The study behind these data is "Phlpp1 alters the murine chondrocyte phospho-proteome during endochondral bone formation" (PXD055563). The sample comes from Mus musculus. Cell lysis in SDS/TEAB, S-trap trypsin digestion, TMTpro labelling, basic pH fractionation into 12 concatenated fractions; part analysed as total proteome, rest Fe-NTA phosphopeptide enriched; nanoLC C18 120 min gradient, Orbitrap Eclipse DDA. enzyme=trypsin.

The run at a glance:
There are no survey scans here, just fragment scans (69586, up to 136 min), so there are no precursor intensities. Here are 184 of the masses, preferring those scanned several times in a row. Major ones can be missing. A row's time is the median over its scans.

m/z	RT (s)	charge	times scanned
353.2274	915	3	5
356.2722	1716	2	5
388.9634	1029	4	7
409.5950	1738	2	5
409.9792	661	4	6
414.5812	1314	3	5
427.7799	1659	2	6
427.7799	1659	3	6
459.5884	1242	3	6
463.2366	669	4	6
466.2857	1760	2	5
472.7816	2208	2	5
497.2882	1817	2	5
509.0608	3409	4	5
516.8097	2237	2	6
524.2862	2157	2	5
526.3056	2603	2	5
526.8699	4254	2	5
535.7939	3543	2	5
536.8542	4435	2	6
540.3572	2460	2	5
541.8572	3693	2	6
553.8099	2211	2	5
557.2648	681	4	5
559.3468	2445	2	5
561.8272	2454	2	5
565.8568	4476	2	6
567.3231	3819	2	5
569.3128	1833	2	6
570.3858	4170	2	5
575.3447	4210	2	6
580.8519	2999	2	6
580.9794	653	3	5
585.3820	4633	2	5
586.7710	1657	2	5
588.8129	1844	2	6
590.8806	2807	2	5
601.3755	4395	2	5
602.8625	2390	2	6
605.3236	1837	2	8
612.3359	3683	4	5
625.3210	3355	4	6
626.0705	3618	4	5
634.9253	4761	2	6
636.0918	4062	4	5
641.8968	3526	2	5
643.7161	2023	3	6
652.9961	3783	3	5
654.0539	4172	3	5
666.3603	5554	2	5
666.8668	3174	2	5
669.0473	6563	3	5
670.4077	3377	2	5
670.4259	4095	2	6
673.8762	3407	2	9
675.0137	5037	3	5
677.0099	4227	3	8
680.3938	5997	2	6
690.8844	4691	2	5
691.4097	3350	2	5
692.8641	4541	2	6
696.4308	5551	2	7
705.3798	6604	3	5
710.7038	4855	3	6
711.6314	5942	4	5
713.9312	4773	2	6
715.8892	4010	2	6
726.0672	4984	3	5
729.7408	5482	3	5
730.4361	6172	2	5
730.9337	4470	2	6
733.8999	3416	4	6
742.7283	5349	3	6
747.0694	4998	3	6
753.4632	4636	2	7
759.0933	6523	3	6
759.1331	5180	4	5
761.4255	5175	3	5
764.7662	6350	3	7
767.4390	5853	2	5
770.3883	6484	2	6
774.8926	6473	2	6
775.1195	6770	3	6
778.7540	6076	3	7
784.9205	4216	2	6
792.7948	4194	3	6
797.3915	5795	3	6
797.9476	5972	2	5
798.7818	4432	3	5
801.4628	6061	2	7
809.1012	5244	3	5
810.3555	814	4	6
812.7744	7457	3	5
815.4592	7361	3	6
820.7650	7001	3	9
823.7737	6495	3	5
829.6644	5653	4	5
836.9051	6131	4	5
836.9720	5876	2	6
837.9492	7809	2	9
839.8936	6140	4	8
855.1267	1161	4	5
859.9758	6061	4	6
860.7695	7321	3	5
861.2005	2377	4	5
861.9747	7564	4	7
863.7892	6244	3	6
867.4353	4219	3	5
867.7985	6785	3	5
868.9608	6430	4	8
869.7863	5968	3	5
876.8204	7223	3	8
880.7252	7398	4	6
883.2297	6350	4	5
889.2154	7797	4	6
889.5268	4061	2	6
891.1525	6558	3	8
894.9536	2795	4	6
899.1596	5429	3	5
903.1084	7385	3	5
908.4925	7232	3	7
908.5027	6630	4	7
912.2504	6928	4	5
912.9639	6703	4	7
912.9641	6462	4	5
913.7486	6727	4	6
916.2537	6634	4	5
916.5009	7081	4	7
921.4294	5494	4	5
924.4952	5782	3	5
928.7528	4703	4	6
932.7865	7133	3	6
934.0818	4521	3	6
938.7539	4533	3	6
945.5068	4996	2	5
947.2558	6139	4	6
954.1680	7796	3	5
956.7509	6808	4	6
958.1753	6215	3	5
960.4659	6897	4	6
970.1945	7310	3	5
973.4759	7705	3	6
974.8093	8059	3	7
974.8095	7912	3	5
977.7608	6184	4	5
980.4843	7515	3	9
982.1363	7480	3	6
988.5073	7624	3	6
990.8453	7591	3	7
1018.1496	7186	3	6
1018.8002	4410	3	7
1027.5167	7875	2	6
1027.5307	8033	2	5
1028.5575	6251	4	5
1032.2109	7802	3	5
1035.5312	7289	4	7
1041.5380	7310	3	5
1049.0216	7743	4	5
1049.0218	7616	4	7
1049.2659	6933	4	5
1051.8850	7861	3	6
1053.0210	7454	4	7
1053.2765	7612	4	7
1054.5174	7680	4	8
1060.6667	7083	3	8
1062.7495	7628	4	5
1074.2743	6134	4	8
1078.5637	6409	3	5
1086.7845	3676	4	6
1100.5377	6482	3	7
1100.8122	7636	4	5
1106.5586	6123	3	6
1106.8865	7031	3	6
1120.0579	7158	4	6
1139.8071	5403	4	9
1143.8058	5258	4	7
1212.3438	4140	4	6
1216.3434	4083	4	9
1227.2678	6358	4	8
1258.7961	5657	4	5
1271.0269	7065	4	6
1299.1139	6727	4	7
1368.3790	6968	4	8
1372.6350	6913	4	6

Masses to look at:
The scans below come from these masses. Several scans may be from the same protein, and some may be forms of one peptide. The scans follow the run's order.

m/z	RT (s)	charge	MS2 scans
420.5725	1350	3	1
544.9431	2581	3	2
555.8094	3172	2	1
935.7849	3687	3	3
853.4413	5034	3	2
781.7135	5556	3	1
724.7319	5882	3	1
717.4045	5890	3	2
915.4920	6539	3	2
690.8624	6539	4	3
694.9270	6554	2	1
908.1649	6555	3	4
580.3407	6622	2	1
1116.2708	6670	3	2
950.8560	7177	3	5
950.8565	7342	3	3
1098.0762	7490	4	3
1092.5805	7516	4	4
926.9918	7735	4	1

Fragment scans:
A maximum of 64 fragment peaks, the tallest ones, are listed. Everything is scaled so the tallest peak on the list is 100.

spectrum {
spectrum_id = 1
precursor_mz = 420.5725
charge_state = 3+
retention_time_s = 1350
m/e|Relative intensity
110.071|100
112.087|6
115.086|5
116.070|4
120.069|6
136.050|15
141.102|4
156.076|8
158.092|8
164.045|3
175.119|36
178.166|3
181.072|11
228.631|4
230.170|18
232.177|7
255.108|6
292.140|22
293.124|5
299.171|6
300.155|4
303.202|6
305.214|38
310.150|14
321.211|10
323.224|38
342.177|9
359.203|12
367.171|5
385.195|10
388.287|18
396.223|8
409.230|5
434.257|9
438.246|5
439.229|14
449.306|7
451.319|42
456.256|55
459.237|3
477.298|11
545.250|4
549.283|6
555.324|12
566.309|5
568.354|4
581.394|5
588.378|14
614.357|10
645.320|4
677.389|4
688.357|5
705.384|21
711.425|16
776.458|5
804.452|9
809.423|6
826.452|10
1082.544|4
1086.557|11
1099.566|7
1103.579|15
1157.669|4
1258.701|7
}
Rank 1: (tmtpro)-Q(deam)DRVPPSR
How sure: secure
Peak labels: 112.087 (imm R-NH3), 158.092 (y(1)-NH3), 175.119 (y(1)), 228.631 (y(4)(2+)), 305.214 (whole tag), 342.177 (y(3)-NH3), 359.203 (y(3)), 434.257 (b(1)), 438.246 (y(4)-H2O), 439.229 (y(4)-NH3), 456.256 (y(4)), 549.283 (b(2)), 555.324 (y(5)), 677.389 (a(3)), 688.357 (b(3)-NH3), 705.384 (b(3)), 711.425 (y(6)), 776.458 (a(4)), 804.452 (b(4)), 809.423 (y(7)-NH3), 826.452 (y(7))

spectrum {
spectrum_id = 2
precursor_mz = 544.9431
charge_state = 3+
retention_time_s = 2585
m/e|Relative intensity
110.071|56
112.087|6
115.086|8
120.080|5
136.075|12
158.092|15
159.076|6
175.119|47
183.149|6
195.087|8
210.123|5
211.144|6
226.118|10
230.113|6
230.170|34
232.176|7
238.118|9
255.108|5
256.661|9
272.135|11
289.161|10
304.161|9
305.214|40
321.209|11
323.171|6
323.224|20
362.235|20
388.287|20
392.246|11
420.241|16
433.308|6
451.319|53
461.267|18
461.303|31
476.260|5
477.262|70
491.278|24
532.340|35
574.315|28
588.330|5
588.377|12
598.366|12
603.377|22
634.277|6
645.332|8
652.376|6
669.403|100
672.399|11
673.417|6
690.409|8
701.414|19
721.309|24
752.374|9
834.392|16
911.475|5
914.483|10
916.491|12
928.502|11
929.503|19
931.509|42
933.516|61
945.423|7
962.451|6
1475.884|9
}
Rank 1: (tmtpro)-GDPPQLSNSEER
How sure: secure
Peak labels: 112.087 (imm R-NH3), 158.092 (y(1)-NH3), 175.119 (y(1)), 304.161 (y(2)), 305.214 (whole tag), 323.171 (PPQ internal), 362.235 (b(1)), 477.262 (b(2)), 574.315 (b(3)), 634.277 (y(5)), 721.309 (y(6)), 834.392 (y(7)), 945.423 (y(8)-NH3), 962.451 (y(8))

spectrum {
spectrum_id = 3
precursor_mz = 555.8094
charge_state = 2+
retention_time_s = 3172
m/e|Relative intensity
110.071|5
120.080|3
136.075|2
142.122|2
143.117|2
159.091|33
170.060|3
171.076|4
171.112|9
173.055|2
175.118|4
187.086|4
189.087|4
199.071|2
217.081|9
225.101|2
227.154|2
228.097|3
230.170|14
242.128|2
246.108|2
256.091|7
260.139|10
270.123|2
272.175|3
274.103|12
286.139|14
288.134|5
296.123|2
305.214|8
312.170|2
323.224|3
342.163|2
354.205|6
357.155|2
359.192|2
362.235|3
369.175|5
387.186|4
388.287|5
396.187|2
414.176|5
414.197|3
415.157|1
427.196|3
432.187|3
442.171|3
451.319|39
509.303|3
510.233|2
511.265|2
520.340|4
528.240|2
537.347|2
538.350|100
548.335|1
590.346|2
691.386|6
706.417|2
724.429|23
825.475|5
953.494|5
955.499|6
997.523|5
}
Rank 1: IGDTWSK(tmtpro)
How sure: secure
Peak labels: 143.117 (a(2)), 159.091 (imm W), 171.112 (b(2)), 173.055 (GD internal), 189.087 (DT-CO internal), 199.071 (DT-H2O internal), 217.081 (DT internal), 256.091 (GDT-H2O internal), 260.139 (TW-CO internal), 270.123 (TW-H2O internal), 274.103 (GDT internal), 286.139 (b(3)), 288.134 (TW internal), 305.214 (whole tag), 359.192 (a(4)), 369.175 (b(4)-H2O), 387.186 (b(4)), 451.319 (y(1)), 520.340 (y(2)-H2O), 538.350 (y(2)), 706.417 (y(3)-H2O), 724.429 (y(3)), 825.475 (y(4)), 997.523 (y(6))

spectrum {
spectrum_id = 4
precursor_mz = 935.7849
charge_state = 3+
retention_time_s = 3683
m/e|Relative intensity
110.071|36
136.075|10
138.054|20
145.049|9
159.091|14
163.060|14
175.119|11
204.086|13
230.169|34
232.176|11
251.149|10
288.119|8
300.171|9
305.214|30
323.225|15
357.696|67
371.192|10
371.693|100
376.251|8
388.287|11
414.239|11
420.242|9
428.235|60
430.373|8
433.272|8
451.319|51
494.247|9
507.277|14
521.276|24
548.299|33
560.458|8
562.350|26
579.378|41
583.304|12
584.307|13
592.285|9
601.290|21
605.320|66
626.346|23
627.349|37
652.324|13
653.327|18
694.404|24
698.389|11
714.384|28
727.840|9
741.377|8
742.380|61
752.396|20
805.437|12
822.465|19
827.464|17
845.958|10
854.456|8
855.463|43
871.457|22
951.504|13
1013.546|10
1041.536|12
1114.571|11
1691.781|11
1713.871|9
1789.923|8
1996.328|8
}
Rank 1: (tmtpro)-QDGHLWC(cam)STTSNYEQDQK(tmtpro)
How sure: secure
Peak labels: 110.071 (imm H), 136.075 (imm Y), 159.091 (imm W), 251.149 (HL internal), 300.171 (LW internal), 305.214 (whole tag), 371.693 (b(4)(2+)), 428.235 (b(5)(2+)), 433.272 (b(1)), 451.319 (y(1)), 494.247 (GHLW internal), 521.276 (b(6)(2+)), 548.299 (b(2)), 562.350 (y(2)-NH3), 579.378 (y(2)), 592.285 (b(7)-H2O(2+)), 601.290 (b(7)(2+)), 605.320 (b(3)), 694.404 (y(3)), 714.384 (a(4)), 742.380 (b(4)), 805.437 (y(4)-NH3), 822.465 (y(4)), 827.464 (a(5)), 855.463 (b(5)), 951.504 (y(5)), 1013.546 (a(6)), 1041.536 (b(6)), 1114.571 (y(6)), 1691.781 (b(12))

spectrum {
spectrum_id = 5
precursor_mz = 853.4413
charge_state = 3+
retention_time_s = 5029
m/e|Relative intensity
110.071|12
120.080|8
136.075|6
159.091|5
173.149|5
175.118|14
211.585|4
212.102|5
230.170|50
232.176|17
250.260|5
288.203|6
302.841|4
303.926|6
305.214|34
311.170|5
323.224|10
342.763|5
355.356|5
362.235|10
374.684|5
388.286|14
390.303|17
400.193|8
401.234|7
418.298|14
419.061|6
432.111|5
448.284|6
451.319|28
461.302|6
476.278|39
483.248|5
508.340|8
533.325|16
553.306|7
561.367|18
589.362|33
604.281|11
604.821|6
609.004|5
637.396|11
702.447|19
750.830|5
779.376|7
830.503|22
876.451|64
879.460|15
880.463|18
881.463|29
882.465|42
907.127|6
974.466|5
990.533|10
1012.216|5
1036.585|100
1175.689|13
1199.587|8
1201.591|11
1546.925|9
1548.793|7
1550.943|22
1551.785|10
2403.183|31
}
Rank 1: (tmtpro)-GNLLQC(cam)VC(cam)TGN(deam)GRGEWK(tmtpro)
How sure: probable
Peak labels: 159.091 (imm W), 305.214 (whole tag), 362.235 (b(1)), 400.193 (GRGE internal), 448.284 (a(2)), 451.319 (y(1)), 476.278 (b(2)), 561.367 (a(3)), 589.362 (b(3)), 604.821 (y(8)(2+)), 637.396 (y(2)), 702.447 (b(4)), 830.503 (b(5)), 990.533 (b(6)), 1036.585 (y(6))

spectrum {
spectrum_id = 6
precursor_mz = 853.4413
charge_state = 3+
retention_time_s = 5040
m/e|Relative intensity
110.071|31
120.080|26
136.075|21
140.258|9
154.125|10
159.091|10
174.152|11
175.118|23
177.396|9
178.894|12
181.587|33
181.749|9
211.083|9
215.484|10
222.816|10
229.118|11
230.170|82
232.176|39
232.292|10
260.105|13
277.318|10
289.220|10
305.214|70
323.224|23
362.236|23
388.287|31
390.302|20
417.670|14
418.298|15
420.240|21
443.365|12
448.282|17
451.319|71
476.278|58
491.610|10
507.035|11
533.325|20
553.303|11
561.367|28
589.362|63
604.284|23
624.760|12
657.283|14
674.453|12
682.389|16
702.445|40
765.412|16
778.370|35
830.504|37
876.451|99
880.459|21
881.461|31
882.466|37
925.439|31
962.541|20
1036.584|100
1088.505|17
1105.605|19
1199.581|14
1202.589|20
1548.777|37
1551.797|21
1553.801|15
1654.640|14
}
The same precursor as scan 5 and at about the same time. Shared peaks include that scan's b(1), b(2), b(3), b(4), b(5), y(1) and y(6).
Rank 1: (tmtpro)-GNLLQC(cam)VC(cam)TGN(deam)GRGEWK(tmtpro)
How sure: favoured
Peak labels: 159.091 (imm W), 305.214 (whole tag), 362.236 (b(1)), 448.282 (a(2)), 451.319 (y(1)), 476.278 (b(2)), 561.367 (a(3)), 589.362 (b(3)), 674.453 (a(4)), 702.445 (b(4)), 830.504 (b(5)), 962.541 (y(5)-NH3), 1036.584 (y(6))

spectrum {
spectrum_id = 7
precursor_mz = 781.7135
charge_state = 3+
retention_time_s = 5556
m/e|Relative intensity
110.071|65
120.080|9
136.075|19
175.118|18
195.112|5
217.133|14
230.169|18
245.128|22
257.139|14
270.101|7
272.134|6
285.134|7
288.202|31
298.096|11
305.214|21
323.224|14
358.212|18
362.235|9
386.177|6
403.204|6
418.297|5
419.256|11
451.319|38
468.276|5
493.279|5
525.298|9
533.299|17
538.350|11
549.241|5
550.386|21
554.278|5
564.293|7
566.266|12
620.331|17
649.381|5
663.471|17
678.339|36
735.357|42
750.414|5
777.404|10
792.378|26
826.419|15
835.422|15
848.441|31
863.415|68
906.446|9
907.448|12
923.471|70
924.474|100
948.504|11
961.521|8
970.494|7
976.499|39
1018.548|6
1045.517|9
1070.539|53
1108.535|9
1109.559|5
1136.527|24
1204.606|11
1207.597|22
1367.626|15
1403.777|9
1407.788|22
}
Rank 1: (tmtpro)-GGNSN(deam)GALC(cam)HFPFLYNNR
How sure: secure
Peak labels: 110.071 (imm H), 120.080 (imm F), 136.075 (imm Y), 175.118 (y(1)), 217.133 (FP-CO internal), 245.128 (FP internal), 257.139 (HF-CO internal), 270.101 (C(cam)H-CO internal), 272.134 (y(2)-NH3), 285.134 (HF internal), 298.096 (C(cam)H internal), 305.214 (whole tag), 358.212 (PFL internal), 362.235 (b(1)), 386.177 (y(3)-NH3), 403.204 (y(3)), 419.256 (b(2)), 533.299 (b(3)), 549.241 (y(4)-NH3), 566.266 (y(4)), 620.331 (b(4)), 735.357 (b(5)), 792.378 (b(6)), 826.419 (y(6)), 835.422 (a(7)), 863.415 (b(7)), 906.446 (y(7)-NH3), 923.471 (y(7)), 948.504 (a(8)), 976.499 (b(8)), 1070.539 (y(8)), 1108.535 (a(9)), 1136.527 (b(9)), 1207.597 (y(9)), 1367.626 (y(10))

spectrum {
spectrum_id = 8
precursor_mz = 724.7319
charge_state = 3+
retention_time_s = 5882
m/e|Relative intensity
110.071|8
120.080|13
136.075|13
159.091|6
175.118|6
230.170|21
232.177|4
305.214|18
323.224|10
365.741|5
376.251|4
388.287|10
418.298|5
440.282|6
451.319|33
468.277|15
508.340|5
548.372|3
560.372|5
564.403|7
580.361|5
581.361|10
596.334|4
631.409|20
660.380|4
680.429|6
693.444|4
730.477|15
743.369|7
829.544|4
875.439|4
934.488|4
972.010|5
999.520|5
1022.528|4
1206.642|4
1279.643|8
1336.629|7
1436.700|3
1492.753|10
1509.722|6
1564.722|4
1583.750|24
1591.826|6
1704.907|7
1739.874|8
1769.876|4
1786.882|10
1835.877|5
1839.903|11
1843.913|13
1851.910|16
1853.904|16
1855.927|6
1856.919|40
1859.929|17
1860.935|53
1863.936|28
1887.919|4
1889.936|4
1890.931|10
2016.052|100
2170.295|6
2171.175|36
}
Rank 1: (tmtpro)-YIVNVYQISEEGK(tmtpro) and a sodium ion in place of a proton (+21.982 Da), position not fixed by the fragments
How sure: probable
Peak labels: 136.075 (imm Y), 305.214 (whole tag), 440.282 (a(1)), 451.319 (y(1)), 468.277 (b(1)), 508.340 (y(2)), 581.361 (b(2)), 680.429 (b(3)), 875.439 (y(5)), 1279.643 (y(8)), 1492.753 (y(10)), 1591.826 (y(11)), 1704.907 (y(12))

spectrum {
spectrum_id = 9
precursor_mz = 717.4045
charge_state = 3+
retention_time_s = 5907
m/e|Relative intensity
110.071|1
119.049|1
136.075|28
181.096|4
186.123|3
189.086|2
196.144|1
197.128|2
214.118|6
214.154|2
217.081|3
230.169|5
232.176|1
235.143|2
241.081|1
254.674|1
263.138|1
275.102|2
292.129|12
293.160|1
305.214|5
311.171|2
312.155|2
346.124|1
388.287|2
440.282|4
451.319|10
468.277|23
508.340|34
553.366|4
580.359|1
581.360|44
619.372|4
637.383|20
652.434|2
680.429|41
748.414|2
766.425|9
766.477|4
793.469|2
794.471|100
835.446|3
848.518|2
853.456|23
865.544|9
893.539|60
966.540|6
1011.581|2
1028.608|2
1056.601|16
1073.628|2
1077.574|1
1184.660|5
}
Compared with scan 8, the neutral mass is about 21.98 Da lighter. Recurring here: that scan's b(1), b(2), b(3), y(1) and y(2). Shifted by that mass: scan 8's y(5) to 853.456.
Rank 1: (tmtpro)-YIVNVYQISEEGK(tmtpro)
How sure: secure
Peak labels: 136.075 (imm Y), 186.123 (VN-CO internal), 189.086 (SE-CO internal), 214.118 (VN internal), 217.081 (SE internal), 235.143 (VY-CO internal), 254.674 (y(2)(2+)), 263.138 (VY internal), 292.129 (YQ internal), 305.214 (whole tag), 346.124 (SEE internal), 440.282 (a(1)), 451.319 (y(1)), 468.277 (b(1)), 508.340 (y(2)), 553.366 (a(2)), 581.360 (b(2)), 619.372 (y(3)-H2O), 637.383 (y(3)), 652.434 (a(3)), 680.429 (b(3)), 748.414 (y(4)-H2O), 766.425 (y(4)), 766.477 (a(4)), 794.471 (b(4)), 835.446 (y(5)-H2O), 853.456 (y(5)), 865.544 (a(5)), 893.539 (b(5)), 966.540 (y(6)), 1028.608 (a(6)), 1056.601 (b(6)), 1077.574 (y(7)-NH3), 1184.660 (b(7))

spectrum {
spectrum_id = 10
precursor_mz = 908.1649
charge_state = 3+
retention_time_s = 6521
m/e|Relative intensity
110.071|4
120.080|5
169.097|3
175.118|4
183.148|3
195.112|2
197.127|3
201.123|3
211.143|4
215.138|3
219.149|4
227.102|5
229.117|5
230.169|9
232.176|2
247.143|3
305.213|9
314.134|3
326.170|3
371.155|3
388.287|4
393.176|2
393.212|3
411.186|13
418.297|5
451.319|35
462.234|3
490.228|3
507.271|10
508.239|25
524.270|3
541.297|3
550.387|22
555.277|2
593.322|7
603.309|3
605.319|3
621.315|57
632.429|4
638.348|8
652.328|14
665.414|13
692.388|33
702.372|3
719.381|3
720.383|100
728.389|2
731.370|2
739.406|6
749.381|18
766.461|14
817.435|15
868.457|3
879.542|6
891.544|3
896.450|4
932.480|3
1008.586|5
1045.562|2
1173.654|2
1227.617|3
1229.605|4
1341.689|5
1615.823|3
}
Rank 1: (tmtpro)-SDNVPPPTDLQFVELTDVK(tmtpro)
How sure: secure
Peak labels: 120.080 (imm F), 195.112 (PP internal), 197.127 (VP internal), 201.123 (DL-CO internal), 215.138 (LT internal), 219.149 (FV-CO internal), 229.117 (DL internal), 247.143 (FV internal), 305.213 (whole tag), 314.134 (PTD internal), 393.212 (PPPT internal), 411.186 (PPTD internal), 451.319 (y(1)), 507.271 (b(2)), 508.239 (PPPTD internal), 524.270 (PPTDL internal), 550.387 (y(2)), 555.277 (PTDLQ internal), 593.322 (a(3)), 603.309 (b(3)-H2O), 621.315 (b(3)), 652.328 (PPTDLQ internal), 665.414 (y(3)), 692.388 (a(4)), 702.372 (b(4)-H2O), 720.383 (b(4)), 739.406 (y(17)(3+)), 766.461 (y(4)), 817.435 (b(5)), 879.542 (y(5)), 1008.586 (y(6)), 1227.617 (b(9)), 1615.823 (b(12))

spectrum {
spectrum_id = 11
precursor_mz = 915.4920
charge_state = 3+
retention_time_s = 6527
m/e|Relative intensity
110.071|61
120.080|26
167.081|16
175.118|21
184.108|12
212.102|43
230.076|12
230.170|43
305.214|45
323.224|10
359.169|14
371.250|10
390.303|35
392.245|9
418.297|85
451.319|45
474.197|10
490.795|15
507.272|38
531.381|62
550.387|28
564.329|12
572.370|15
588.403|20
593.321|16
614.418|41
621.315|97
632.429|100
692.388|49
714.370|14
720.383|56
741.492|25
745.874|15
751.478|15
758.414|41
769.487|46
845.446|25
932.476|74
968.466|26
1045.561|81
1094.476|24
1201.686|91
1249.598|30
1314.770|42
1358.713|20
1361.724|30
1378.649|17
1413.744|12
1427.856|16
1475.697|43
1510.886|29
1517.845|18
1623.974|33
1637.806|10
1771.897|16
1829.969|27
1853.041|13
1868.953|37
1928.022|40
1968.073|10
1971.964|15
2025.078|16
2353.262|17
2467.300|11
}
Relative to scan 10, the neutral mass is about 21.98 Da heavier. The peaks in common include scan 10's b(2), b(3), b(4), y(1) and y(2). Moved by the same mass: that scan's b(9) to 1249.598, b(12) to 1637.806.
Rank 1: (tmtpro)-SDNVPPPTDLQFVELTDVK(tmtpro) plus a sodium ion in place of a proton (+21.982 Da), site not determined
How sure: probable
Peak labels: 120.080 (imm F), 305.214 (whole tag), 392.245 (b(1)), 451.319 (y(1)), 507.272 (b(2)), 550.387 (y(2)), 593.321 (a(3)), 621.315 (b(3)), 692.388 (a(4)), 720.383 (b(4)), 1249.598 (b(9)), 1637.806 (b(12)), 1928.022 (y(14)), 2025.078 (y(15))

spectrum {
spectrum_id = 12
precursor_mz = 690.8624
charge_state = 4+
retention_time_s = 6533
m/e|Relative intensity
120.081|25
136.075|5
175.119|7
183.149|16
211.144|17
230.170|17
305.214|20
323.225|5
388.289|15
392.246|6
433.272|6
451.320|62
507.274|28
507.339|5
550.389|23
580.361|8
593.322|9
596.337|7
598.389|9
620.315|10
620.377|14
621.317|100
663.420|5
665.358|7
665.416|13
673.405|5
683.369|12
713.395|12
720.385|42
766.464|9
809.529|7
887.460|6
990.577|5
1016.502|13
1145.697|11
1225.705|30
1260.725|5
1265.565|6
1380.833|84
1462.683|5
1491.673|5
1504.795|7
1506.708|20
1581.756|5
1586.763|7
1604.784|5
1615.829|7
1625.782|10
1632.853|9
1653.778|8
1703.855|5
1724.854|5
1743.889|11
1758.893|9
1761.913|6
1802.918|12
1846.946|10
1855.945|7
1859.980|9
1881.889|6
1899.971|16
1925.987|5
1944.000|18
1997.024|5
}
Compared with scan 10, this peptide measures about 37.95 Da heavier. Recurring here: scan 10's b(2), b(3), b(4), y(1), y(2), y(3) and y(4). Shifted by that mass: that scan's b(9) to 1265.565, b(12) to 1653.778.
Rank 1: (tmtpro)-SDNVPPPTDLQFVELTDVK(tmtpro) with a calcium ion in place of two protons (+37.947 Da); the site is not settled
How sure: probable
Peak labels: 120.081 (imm F), 305.214 (whole tag), 392.246 (b(1)), 451.320 (y(1)), 507.274 (b(2)), 550.389 (y(2)), 593.322 (a(3)), 621.317 (b(3)), 665.416 (y(3)), 720.385 (b(4)), 766.464 (y(4)), 990.577 (y(6)-H2O), 1265.565 (b(9)), 1506.708 (b(11)), 1625.782 (a(12)), 1653.778 (b(12)), 1846.946 (y(13)), 1881.889 (b(14)), 1925.987 (y(14)-H2O), 1944.000 (y(14))

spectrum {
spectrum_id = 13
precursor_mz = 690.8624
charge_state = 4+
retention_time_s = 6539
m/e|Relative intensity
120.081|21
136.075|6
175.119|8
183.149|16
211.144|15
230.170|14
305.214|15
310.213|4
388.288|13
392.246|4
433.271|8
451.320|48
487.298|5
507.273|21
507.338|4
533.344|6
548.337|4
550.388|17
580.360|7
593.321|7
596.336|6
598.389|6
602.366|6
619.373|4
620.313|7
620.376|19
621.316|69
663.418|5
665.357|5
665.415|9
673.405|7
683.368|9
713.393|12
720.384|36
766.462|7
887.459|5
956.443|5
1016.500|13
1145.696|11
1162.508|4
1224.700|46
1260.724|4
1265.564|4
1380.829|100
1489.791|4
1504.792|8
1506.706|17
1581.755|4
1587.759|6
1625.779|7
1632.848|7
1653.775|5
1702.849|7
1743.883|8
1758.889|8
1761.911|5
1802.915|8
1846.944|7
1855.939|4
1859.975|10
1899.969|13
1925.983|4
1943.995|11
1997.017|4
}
Same precursor as scan 12 and at about the same time. Shared peaks include that scan's b(11), b(12), y(1), y(2), y(3), y(4), y(13) and y(14).
Rank 1: (tmtpro)-SDNVPPPTDLQFVELTDVK(tmtpro) with a calcium ion in place of two protons (+37.947 Da) (unlocalised)
How sure: probable
Peak labels: 120.081 (imm F), 305.214 (whole tag), 392.246 (b(1)), 451.320 (y(1)), 507.273 (b(2)), 550.388 (y(2)), 593.321 (a(3)), 621.316 (b(3)), 665.415 (y(3)), 720.384 (b(4)), 766.462 (y(4)), 1265.564 (b(9)), 1506.706 (b(11)), 1625.779 (a(12)), 1653.775 (b(12)), 1846.944 (y(13)), 1925.983 (y(14)-H2O), 1943.995 (y(14))

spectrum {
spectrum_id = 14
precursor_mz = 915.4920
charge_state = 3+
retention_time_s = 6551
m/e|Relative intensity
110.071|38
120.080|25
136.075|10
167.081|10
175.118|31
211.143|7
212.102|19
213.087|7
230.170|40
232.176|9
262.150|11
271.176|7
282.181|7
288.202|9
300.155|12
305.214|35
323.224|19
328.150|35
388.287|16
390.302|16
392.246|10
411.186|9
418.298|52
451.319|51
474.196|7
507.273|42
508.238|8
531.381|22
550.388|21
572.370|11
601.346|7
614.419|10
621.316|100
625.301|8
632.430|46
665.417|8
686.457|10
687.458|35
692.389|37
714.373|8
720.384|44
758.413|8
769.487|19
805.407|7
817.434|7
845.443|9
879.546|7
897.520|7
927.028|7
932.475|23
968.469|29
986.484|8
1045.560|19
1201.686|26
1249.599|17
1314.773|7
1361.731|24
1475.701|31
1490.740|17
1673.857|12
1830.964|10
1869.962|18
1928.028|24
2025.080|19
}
Same precursor as scan 11 and at about the same time. Recurring here: scan 11's b(2), b(3), b(4), b(9), y(1), y(2), y(14) and y(15).
Rank 1: (tmtpro)-SDNVPPPTDLQFVELTDVK(tmtpro) plus a sodium ion in place of a proton (+21.982 Da), site not determined
How sure: probable
Peak labels: 120.080 (imm F), 305.214 (whole tag), 392.246 (b(1)), 451.319 (y(1)), 507.273 (b(2)), 550.388 (y(2)), 621.316 (b(3)), 665.417 (y(3)), 692.389 (a(4)), 720.384 (b(4)), 817.434 (b(5)), 879.546 (y(5)), 1249.599 (b(9)), 1490.740 (b(11)), 1830.964 (y(13)), 1928.028 (y(14)), 2025.080 (y(15))

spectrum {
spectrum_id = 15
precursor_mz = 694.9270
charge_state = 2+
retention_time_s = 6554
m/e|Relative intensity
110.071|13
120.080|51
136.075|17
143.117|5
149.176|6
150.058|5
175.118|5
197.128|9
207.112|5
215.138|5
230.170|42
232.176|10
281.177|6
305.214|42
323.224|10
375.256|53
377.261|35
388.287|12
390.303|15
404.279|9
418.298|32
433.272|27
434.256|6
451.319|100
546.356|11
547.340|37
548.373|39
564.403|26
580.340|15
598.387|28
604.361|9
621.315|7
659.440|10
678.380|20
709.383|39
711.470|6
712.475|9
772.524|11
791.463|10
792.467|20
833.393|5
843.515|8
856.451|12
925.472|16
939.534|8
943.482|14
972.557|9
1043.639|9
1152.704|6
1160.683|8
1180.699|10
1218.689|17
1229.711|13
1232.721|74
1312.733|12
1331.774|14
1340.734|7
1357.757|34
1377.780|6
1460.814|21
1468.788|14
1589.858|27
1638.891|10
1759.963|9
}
Rank 1: none found

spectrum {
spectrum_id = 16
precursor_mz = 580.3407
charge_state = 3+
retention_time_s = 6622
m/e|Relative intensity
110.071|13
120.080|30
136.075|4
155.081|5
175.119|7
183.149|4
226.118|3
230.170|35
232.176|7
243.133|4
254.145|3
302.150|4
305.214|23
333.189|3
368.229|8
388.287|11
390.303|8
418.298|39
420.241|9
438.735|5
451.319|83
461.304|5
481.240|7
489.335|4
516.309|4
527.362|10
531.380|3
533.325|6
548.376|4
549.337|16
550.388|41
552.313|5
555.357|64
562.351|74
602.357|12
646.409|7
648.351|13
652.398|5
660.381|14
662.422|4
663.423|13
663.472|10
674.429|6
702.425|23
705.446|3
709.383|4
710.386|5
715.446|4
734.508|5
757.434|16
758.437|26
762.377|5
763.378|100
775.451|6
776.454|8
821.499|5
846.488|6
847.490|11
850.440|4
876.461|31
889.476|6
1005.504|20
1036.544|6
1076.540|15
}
Rank 1: (tmtpro)-DLDDLEALVK(tmtpro)
How sure: secure
Peak labels: 305.214 (whole tag), 420.241 (b(1)), 451.319 (y(1)), 533.325 (b(2)), 550.388 (y(2)), 648.351 (b(3)), 663.472 (y(3)), 734.508 (y(4)), 763.378 (b(4)), 876.461 (b(5)), 1005.504 (b(6)), 1076.540 (b(7))

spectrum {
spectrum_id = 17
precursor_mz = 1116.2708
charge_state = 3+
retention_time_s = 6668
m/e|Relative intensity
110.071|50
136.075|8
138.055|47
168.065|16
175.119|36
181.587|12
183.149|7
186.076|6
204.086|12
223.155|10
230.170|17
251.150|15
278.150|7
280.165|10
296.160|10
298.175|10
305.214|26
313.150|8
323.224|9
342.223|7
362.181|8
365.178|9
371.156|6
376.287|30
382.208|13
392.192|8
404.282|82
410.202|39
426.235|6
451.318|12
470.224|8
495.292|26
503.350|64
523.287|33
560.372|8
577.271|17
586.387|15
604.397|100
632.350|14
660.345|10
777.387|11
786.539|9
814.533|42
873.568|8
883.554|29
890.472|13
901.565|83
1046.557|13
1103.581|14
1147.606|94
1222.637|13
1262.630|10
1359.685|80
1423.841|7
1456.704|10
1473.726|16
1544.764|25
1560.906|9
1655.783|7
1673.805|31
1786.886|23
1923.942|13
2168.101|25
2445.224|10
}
Rank 1: (tmtpro)-VVTPLSPPTNLHLEANPDTGVLTVSWER
How sure: secure
Peak labels: 110.071 (imm H), 175.119 (y(1)), 223.155 (LH-CO internal), 251.150 (LH internal), 278.150 (PPT-H2O internal), 280.165 (VTP-H2O internal), 296.160 (PPT internal), 298.175 (VTP internal), 305.214 (whole tag), 313.150 (PTN internal), 371.156 (PDTG internal), 376.287 (a(1)), 404.282 (b(1)), 410.202 (PPTN internal), 426.235 (PTNL internal), 470.224 (PDTGV internal), 503.350 (b(2)), 523.287 (PPTNL internal), 577.271 (y(4)), 586.387 (b(3)-H2O), 604.397 (b(3)), 660.345 (PPTNLH internal), 777.387 (y(6)), 786.539 (a(5)), 814.533 (b(5)), 873.568 (a(6)), 883.554 (b(6)-H2O), 890.472 (y(7)), 901.565 (b(6)), 1046.557 (y(9)), 1147.606 (y(10)), 1262.630 (y(11)), 1359.685 (y(12)), 1423.841 (b(11)), 1456.704 (y(13)-NH3), 1473.726 (y(13)), 1544.764 (y(14)), 1560.906 (b(12)), 1655.783 (y(15)-H2O), 1673.805 (y(15)), 1786.886 (y(16)), 1923.942 (y(17))

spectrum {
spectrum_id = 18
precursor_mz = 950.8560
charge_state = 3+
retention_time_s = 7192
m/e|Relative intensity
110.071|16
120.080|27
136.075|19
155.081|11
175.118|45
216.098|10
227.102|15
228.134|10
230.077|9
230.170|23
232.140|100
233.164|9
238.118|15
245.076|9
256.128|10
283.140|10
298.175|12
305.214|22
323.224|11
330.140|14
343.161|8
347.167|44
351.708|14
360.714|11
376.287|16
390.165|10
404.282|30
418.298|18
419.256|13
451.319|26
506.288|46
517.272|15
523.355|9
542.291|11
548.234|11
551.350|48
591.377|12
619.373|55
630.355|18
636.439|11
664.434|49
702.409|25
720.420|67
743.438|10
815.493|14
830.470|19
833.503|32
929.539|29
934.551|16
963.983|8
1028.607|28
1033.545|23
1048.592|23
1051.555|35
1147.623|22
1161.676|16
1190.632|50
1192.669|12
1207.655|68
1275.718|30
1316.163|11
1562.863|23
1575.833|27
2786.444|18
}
Rank 1: (tmtpro)-NSITLTNLNPGTEYVVSIIAVN(deam)GR
How sure: secure
Peak labels: 136.075 (imm Y), 155.081 (PG internal), 175.118 (y(1)), 216.098 (TN internal), 228.134 (NL internal), 232.140 (y(2)), 238.118 (PGT-H2O internal), 256.128 (PGT internal), 305.214 (whole tag), 330.140 (y(3)-NH3), 343.161 (AVN(deam)G internal), 347.167 (y(3)), 419.256 (b(1)), 506.288 (b(2)), 517.272 (y(5)), 548.234 (PGTEY internal), 591.377 (a(3)), 619.373 (b(3)), 630.355 (y(6)), 702.409 (b(4)-H2O), 720.420 (b(4)), 743.438 (y(7)), 815.493 (b(5)-H2O), 830.470 (y(8)), 833.503 (b(5)), 929.539 (y(9)), 934.551 (b(6)), 1028.607 (y(10)), 1048.592 (b(7)), 1161.676 (b(8)), 1207.655 (y(23)-H2O(2+)), 1275.718 (b(9)), 1575.833 (y(15))

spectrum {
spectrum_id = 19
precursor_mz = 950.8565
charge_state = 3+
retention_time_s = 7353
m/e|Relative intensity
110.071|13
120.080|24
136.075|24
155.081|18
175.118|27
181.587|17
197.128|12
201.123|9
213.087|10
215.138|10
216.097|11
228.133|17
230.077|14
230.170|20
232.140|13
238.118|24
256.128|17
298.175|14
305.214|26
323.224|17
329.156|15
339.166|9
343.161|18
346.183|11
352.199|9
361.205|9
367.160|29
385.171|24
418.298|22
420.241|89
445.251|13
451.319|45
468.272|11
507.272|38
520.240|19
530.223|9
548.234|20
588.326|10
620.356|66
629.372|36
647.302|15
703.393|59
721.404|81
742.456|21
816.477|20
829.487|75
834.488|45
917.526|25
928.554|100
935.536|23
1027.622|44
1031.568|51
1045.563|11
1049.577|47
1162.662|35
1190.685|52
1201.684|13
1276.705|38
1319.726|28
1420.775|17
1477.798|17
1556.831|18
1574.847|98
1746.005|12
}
Rank 1: (tmtpro)-N(deam)SITLTNLNPGTEYVVSIIAVNGR
How sure: secure
Peak labels: 136.075 (imm Y), 155.081 (PG internal), 175.118 (y(1)), 197.128 (IT-H2O internal), 201.123 (SI internal), 215.138 (IT internal), 216.097 (TN internal), 228.133 (NL internal), 232.140 (y(2)), 238.118 (PGT-H2O internal), 256.128 (PGT internal), 305.214 (whole tag), 329.156 (y(3)-NH3), 346.183 (y(3)), 385.171 (PGTE internal), 420.241 (b(1)), 445.251 (y(4)), 507.272 (b(2)), 548.234 (PGTEY internal), 620.356 (b(3)), 629.372 (y(6)), 647.302 (PGTEYV internal), 703.393 (b(4)-H2O), 721.404 (b(4)), 742.456 (y(7)), 816.477 (b(5)-H2O), 829.487 (y(8)), 834.488 (b(5)), 917.526 (b(6)-H2O), 928.554 (y(9)), 935.536 (b(6)), 1027.622 (y(10)), 1031.568 (b(7)-H2O), 1049.577 (b(7)), 1162.662 (b(8)), 1190.685 (y(11)), 1276.705 (b(9)), 1319.726 (y(12)), 1420.775 (y(13)), 1477.798 (y(14)), 1556.831 (y(15)-H2O), 1574.847 (y(15))

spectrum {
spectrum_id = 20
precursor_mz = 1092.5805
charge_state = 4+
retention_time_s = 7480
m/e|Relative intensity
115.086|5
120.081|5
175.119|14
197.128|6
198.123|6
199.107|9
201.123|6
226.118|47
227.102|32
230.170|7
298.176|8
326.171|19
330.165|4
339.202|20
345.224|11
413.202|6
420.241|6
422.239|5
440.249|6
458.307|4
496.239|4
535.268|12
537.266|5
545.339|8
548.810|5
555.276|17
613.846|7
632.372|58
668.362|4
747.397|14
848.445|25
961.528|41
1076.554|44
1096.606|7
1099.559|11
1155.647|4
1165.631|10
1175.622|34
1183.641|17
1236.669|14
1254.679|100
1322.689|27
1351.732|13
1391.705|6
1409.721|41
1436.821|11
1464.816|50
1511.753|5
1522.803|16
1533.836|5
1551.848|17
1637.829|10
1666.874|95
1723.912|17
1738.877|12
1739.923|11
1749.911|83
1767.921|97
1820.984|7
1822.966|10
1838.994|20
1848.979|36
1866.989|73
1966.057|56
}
Rank 1: (tmtpro)-DDK(tmtpro)ESAPISDTVVPEVPQLTDLSFVDITDSSIGLR
How sure: secure
Peak labels: 120.081 (imm F), 175.119 (y(1)), 197.128 (VP internal), 198.123 (PQ-CO internal), 199.107 (PE-CO internal), 201.123 (IS internal), 226.118 (PQ internal), 227.102 (PE internal), 298.176 (PIS internal), 326.171 (VPE internal), 330.165 (LTD internal), 339.202 (PQL internal), 345.224 (y(3)), 413.202 (PISD internal), 420.241 (b(1)), 440.249 (PQLT internal), 458.307 (y(4)), 535.268 (b(2)), 545.339 (y(5)), 548.810 (b(4)(2+)), 555.276 (PQLTD internal), 632.372 (y(6)), 668.362 (PQLTDL internal), 747.397 (y(7)), 848.445 (y(8)), 961.528 (y(9)), 1076.554 (y(10)), 1096.606 (b(4)), 1155.647 (a(5)), 1165.631 (b(5)-H2O), 1175.622 (y(11)), 1183.641 (b(5)), 1236.669 (b(6)-H2O), 1254.679 (b(6)), 1322.689 (y(12)), 1351.732 (b(7)), 1391.705 (y(13)-H2O), 1409.721 (y(13)), 1436.821 (a(8)), 1464.816 (b(8)), 1522.803 (y(14)), 1533.836 (b(9)-H2O), 1551.848 (b(9)), 1637.829 (y(15)), 1666.874 (b(10)), 1738.877 (y(16)), 1739.923 (a(11)), 1749.911 (b(11)-H2O), 1767.921 (b(11)), 1838.994 (a(12)), 1848.979 (b(12)-H2O), 1866.989 (b(12)), 1966.057 (b(13))

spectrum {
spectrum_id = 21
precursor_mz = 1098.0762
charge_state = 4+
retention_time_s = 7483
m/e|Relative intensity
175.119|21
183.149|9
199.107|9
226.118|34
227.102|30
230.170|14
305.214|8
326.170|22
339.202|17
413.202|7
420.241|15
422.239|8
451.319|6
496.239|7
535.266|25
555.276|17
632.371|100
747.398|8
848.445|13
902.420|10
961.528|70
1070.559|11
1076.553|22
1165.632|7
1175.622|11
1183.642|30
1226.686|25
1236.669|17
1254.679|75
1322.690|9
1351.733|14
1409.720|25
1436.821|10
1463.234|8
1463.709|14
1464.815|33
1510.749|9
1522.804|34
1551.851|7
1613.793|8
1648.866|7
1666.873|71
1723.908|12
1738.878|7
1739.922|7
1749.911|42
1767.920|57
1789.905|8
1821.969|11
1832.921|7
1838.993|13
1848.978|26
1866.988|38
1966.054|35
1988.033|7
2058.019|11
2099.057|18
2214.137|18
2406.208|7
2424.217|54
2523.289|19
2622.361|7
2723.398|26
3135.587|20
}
Relative to scan 20, the neutral mass is about 21.98 Da heavier. The peaks in common include scan 20's y(8), y(9), y(10), y(11), y(12), y(13), y(14) and y(16).
Rank 1: (tmtpro)-DDK(tmtpro)ESAPISDTVVPEVPQLTDLSFVDITDSSIGLR and a sodium ion in place of a proton (+21.982 Da), position not fixed by the fragments
How sure: probable
Peak labels: 175.119 (y(1)), 226.118 (PQ internal), 305.214 (whole tag), 339.202 (PQL internal), 413.202 (PISD internal), 420.241 (b(1)), 535.266 (b(2)), 555.276 (PQLTD internal), 632.371 (y(6)), 747.398 (y(7)), 848.445 (y(8)), 961.528 (y(9)), 1076.553 (y(10)), 1165.632 (b(5)-H2O), 1175.622 (y(11)), 1183.642 (b(5)), 1226.686 (a(6)), 1236.669 (b(6)-H2O), 1254.679 (b(6)), 1322.690 (y(12)), 1351.733 (b(7)), 1409.720 (y(13)), 1436.821 (a(8)), 1463.234 (y(27)(2+)), 1464.815 (b(8)), 1522.804 (y(14)), 1551.851 (b(9)), 1648.866 (b(10)-H2O), 1666.873 (b(10)), 1738.878 (y(16)), 1739.922 (a(11)), 1749.911 (b(11)-H2O), 1767.920 (b(11)), 1838.993 (a(12)), 1848.978 (b(12)-H2O), 1866.988 (b(12)), 1966.054 (b(13)), 2214.137 (b(15)), 2406.208 (y(22)-H2O), 2424.217 (y(22)), 2523.289 (y(23)), 2622.361 (y(24)), 2723.398 (y(25)), 3135.587 (y(29))

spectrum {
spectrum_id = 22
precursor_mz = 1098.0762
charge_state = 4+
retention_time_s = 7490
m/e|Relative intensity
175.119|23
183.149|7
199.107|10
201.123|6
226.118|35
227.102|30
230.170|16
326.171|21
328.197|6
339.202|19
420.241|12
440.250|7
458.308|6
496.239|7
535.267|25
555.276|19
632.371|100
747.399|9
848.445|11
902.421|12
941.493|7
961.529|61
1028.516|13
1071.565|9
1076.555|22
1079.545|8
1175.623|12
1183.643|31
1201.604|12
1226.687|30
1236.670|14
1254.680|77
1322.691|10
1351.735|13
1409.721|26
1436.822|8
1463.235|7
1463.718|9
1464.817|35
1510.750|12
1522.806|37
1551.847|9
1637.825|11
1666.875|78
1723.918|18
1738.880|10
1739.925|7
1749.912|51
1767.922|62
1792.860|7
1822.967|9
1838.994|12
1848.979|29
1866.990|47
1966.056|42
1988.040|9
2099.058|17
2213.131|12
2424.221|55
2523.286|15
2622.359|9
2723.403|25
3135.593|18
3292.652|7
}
The same precursor as scan 21 and at about the same time. Recurring here: scan 21's y(14), y(16), y(22), y(23), y(24), y(25), y(27)(2+) and y(29).
Rank 1: (tmtpro)-DDK(tmtpro)ESAPISDTVVPEVPQLTDLSFVDITDSSIGLR and a sodium ion in place of a proton (+21.982 Da), position not fixed by the fragments
How sure: probable
Peak labels: 175.119 (y(1)), 201.123 (IS internal), 226.118 (PQ internal), 328.197 (y(3)-NH3), 339.202 (PQL internal), 420.241 (b(1)), 440.250 (PQLT internal), 458.308 (y(4)), 535.267 (b(2)), 555.276 (PQLTD internal), 632.371 (y(6)), 747.399 (y(7)), 848.445 (y(8)), 961.529 (y(9)), 1076.555 (y(10)), 1175.623 (y(11)), 1183.643 (b(5)), 1226.687 (a(6)), 1236.670 (b(6)-H2O), 1254.680 (b(6)), 1322.691 (y(12)), 1351.735 (b(7)), 1409.721 (y(13)), 1436.822 (a(8)), 1463.235 (y(27)(2+)), 1464.817 (b(8)), 1522.806 (y(14)), 1551.847 (b(9)), 1637.825 (y(15)), 1666.875 (b(10)), 1738.880 (y(16)), 1739.925 (a(11)), 1749.912 (b(11)-H2O), 1767.922 (b(11)), 1838.994 (a(12)), 1848.979 (b(12)-H2O), 1866.990 (b(12)), 1966.056 (b(13)), 2424.221 (y(22)), 2523.286 (y(23)), 2622.359 (y(24)), 2723.403 (y(25)), 3135.593 (y(29))

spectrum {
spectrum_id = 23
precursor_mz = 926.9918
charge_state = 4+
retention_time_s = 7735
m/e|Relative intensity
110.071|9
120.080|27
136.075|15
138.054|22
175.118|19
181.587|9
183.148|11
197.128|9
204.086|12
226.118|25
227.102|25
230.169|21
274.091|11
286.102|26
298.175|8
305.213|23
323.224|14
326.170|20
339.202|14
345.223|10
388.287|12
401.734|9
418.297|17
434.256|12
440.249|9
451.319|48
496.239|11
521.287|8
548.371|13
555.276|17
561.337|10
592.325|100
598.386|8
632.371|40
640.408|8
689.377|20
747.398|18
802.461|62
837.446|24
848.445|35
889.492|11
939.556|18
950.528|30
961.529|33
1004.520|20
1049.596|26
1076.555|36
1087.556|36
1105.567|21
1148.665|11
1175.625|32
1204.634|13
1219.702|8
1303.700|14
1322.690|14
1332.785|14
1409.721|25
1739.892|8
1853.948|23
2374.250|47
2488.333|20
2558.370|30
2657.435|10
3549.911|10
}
Against scan 20, this peptide measures about 662.35 Da lighter. Shared peaks include that scan's y(6), y(7), y(8), y(9), y(10), y(11), y(12) and y(13). Moved by the same mass: that scan's b(4) to 434.256 (b(1) here), b(5) to 521.287 (b(2) here), b(6) to 592.325 (b(3) here), b(7) to 689.377 (b(4) here), b(8) to 802.461 (b(5) here).
Rank 1: (tmtpro)-ESAPISDTVVPEVPQLTDLSFVDITDSSIGLR
How sure: secure
Peak labels: 120.080 (imm F), 175.118 (y(1)), 197.128 (VP internal), 226.118 (PQ internal), 227.102 (PE internal), 298.175 (PIS internal), 305.213 (whole tag), 326.170 (VPE internal), 339.202 (PQL internal), 345.223 (y(3)), 434.256 (b(1)), 440.249 (PQLT internal), 521.287 (b(2)), 555.276 (PQLTD internal), 592.325 (b(3)), 632.371 (y(6)), 689.377 (b(4)), 747.398 (y(7)), 802.461 (b(5)), 848.445 (y(8)), 889.492 (b(6)), 961.529 (y(9)), 1004.520 (b(7)), 1076.555 (y(10)), 1087.556 (b(8)-H2O), 1105.567 (b(8)), 1175.625 (y(11)), 1204.634 (b(9)), 1303.700 (b(10)), 1322.690 (y(12)), 1409.721 (y(13))

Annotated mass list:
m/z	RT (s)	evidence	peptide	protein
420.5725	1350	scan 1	(tmtpro)-Q(deam)DRVPPSR	Fn1
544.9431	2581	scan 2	(tmtpro)-GDPPQLSNSEER	Map2k4
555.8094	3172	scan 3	IGDTWSK(tmtpro)	Fn1
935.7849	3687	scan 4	(tmtpro)-QDGHLWC(cam)STTSNYEQDQK(tmtpro)	Fn1
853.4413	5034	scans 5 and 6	(tmtpro)-GNLLQC(cam)VC(cam)TGN(deam)GRGEWK(tmtpro)	Fn1
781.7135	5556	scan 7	(tmtpro)-GGNSN(deam)GALC(cam)HFPFLYNNR	Fn1
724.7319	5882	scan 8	(tmtpro)-YIVNVYQISEEGK(tmtpro) with a sodium ion in place of a proton (+21.982 Da) (unlocalised)	Fn1
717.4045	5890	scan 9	(tmtpro)-YIVNVYQISEEGK(tmtpro)	Fn1
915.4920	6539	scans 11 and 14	(tmtpro)-SDNVPPPTDLQFVELTDVK(tmtpro), carrying a sodium ion in place of a proton (+21.982 Da) at an undetermined site	Fn1
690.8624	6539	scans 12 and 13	(tmtpro)-SDNVPPPTDLQFVELTDVK(tmtpro) and a calcium ion in place of two protons (+37.947 Da), position not fixed by the fragments	Fn1
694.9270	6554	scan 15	no label	-
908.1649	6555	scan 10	(tmtpro)-SDNVPPPTDLQFVELTDVK(tmtpro)	Fn1
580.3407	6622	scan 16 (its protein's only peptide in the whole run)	(tmtpro)-DLDDLEALVK(tmtpro)	Prpf40b (rests on one peptide)
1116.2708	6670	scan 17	(tmtpro)-VVTPLSPPTNLHLEANPDTGVLTVSWER	Fn1
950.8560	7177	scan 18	(tmtpro)-NSITLTNLNPGTEYVVSIIAVN(deam)GR	Fn1
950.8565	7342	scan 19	(tmtpro)-N(deam)SITLTNLNPGTEYVVSIIAVNGR	Fn1
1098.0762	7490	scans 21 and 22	(tmtpro)-DDK(tmtpro)ESAPISDTVVPEVPQLTDLSFVDITDSSIGLR and a sodium ion in place of a proton (+21.982 Da), position not fixed by the fragments	Fn1
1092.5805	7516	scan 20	(tmtpro)-DDK(tmtpro)ESAPISDTVVPEVPQLTDLSFVDITDSSIGLR	Fn1
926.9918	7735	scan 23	(tmtpro)-ESAPISDTVVPEVPQLTDLSFVDITDSSIGLR	Fn1

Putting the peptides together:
- Scans 1, 3, 4, 5, 7, 8, 9, 10, 11, 12, 13, 14, 17, 18, 19, 20, 21, 22 and 23: 11 peptides of Fibronectin (Fn1, P11276). These scans cover residues 243-249, 254-270, 380-397, 412-429, 785-797, 903-921, 1169-1196, 1251-1285 and 1493-1524 of its 2477 residues. Scan 6 may belong here too.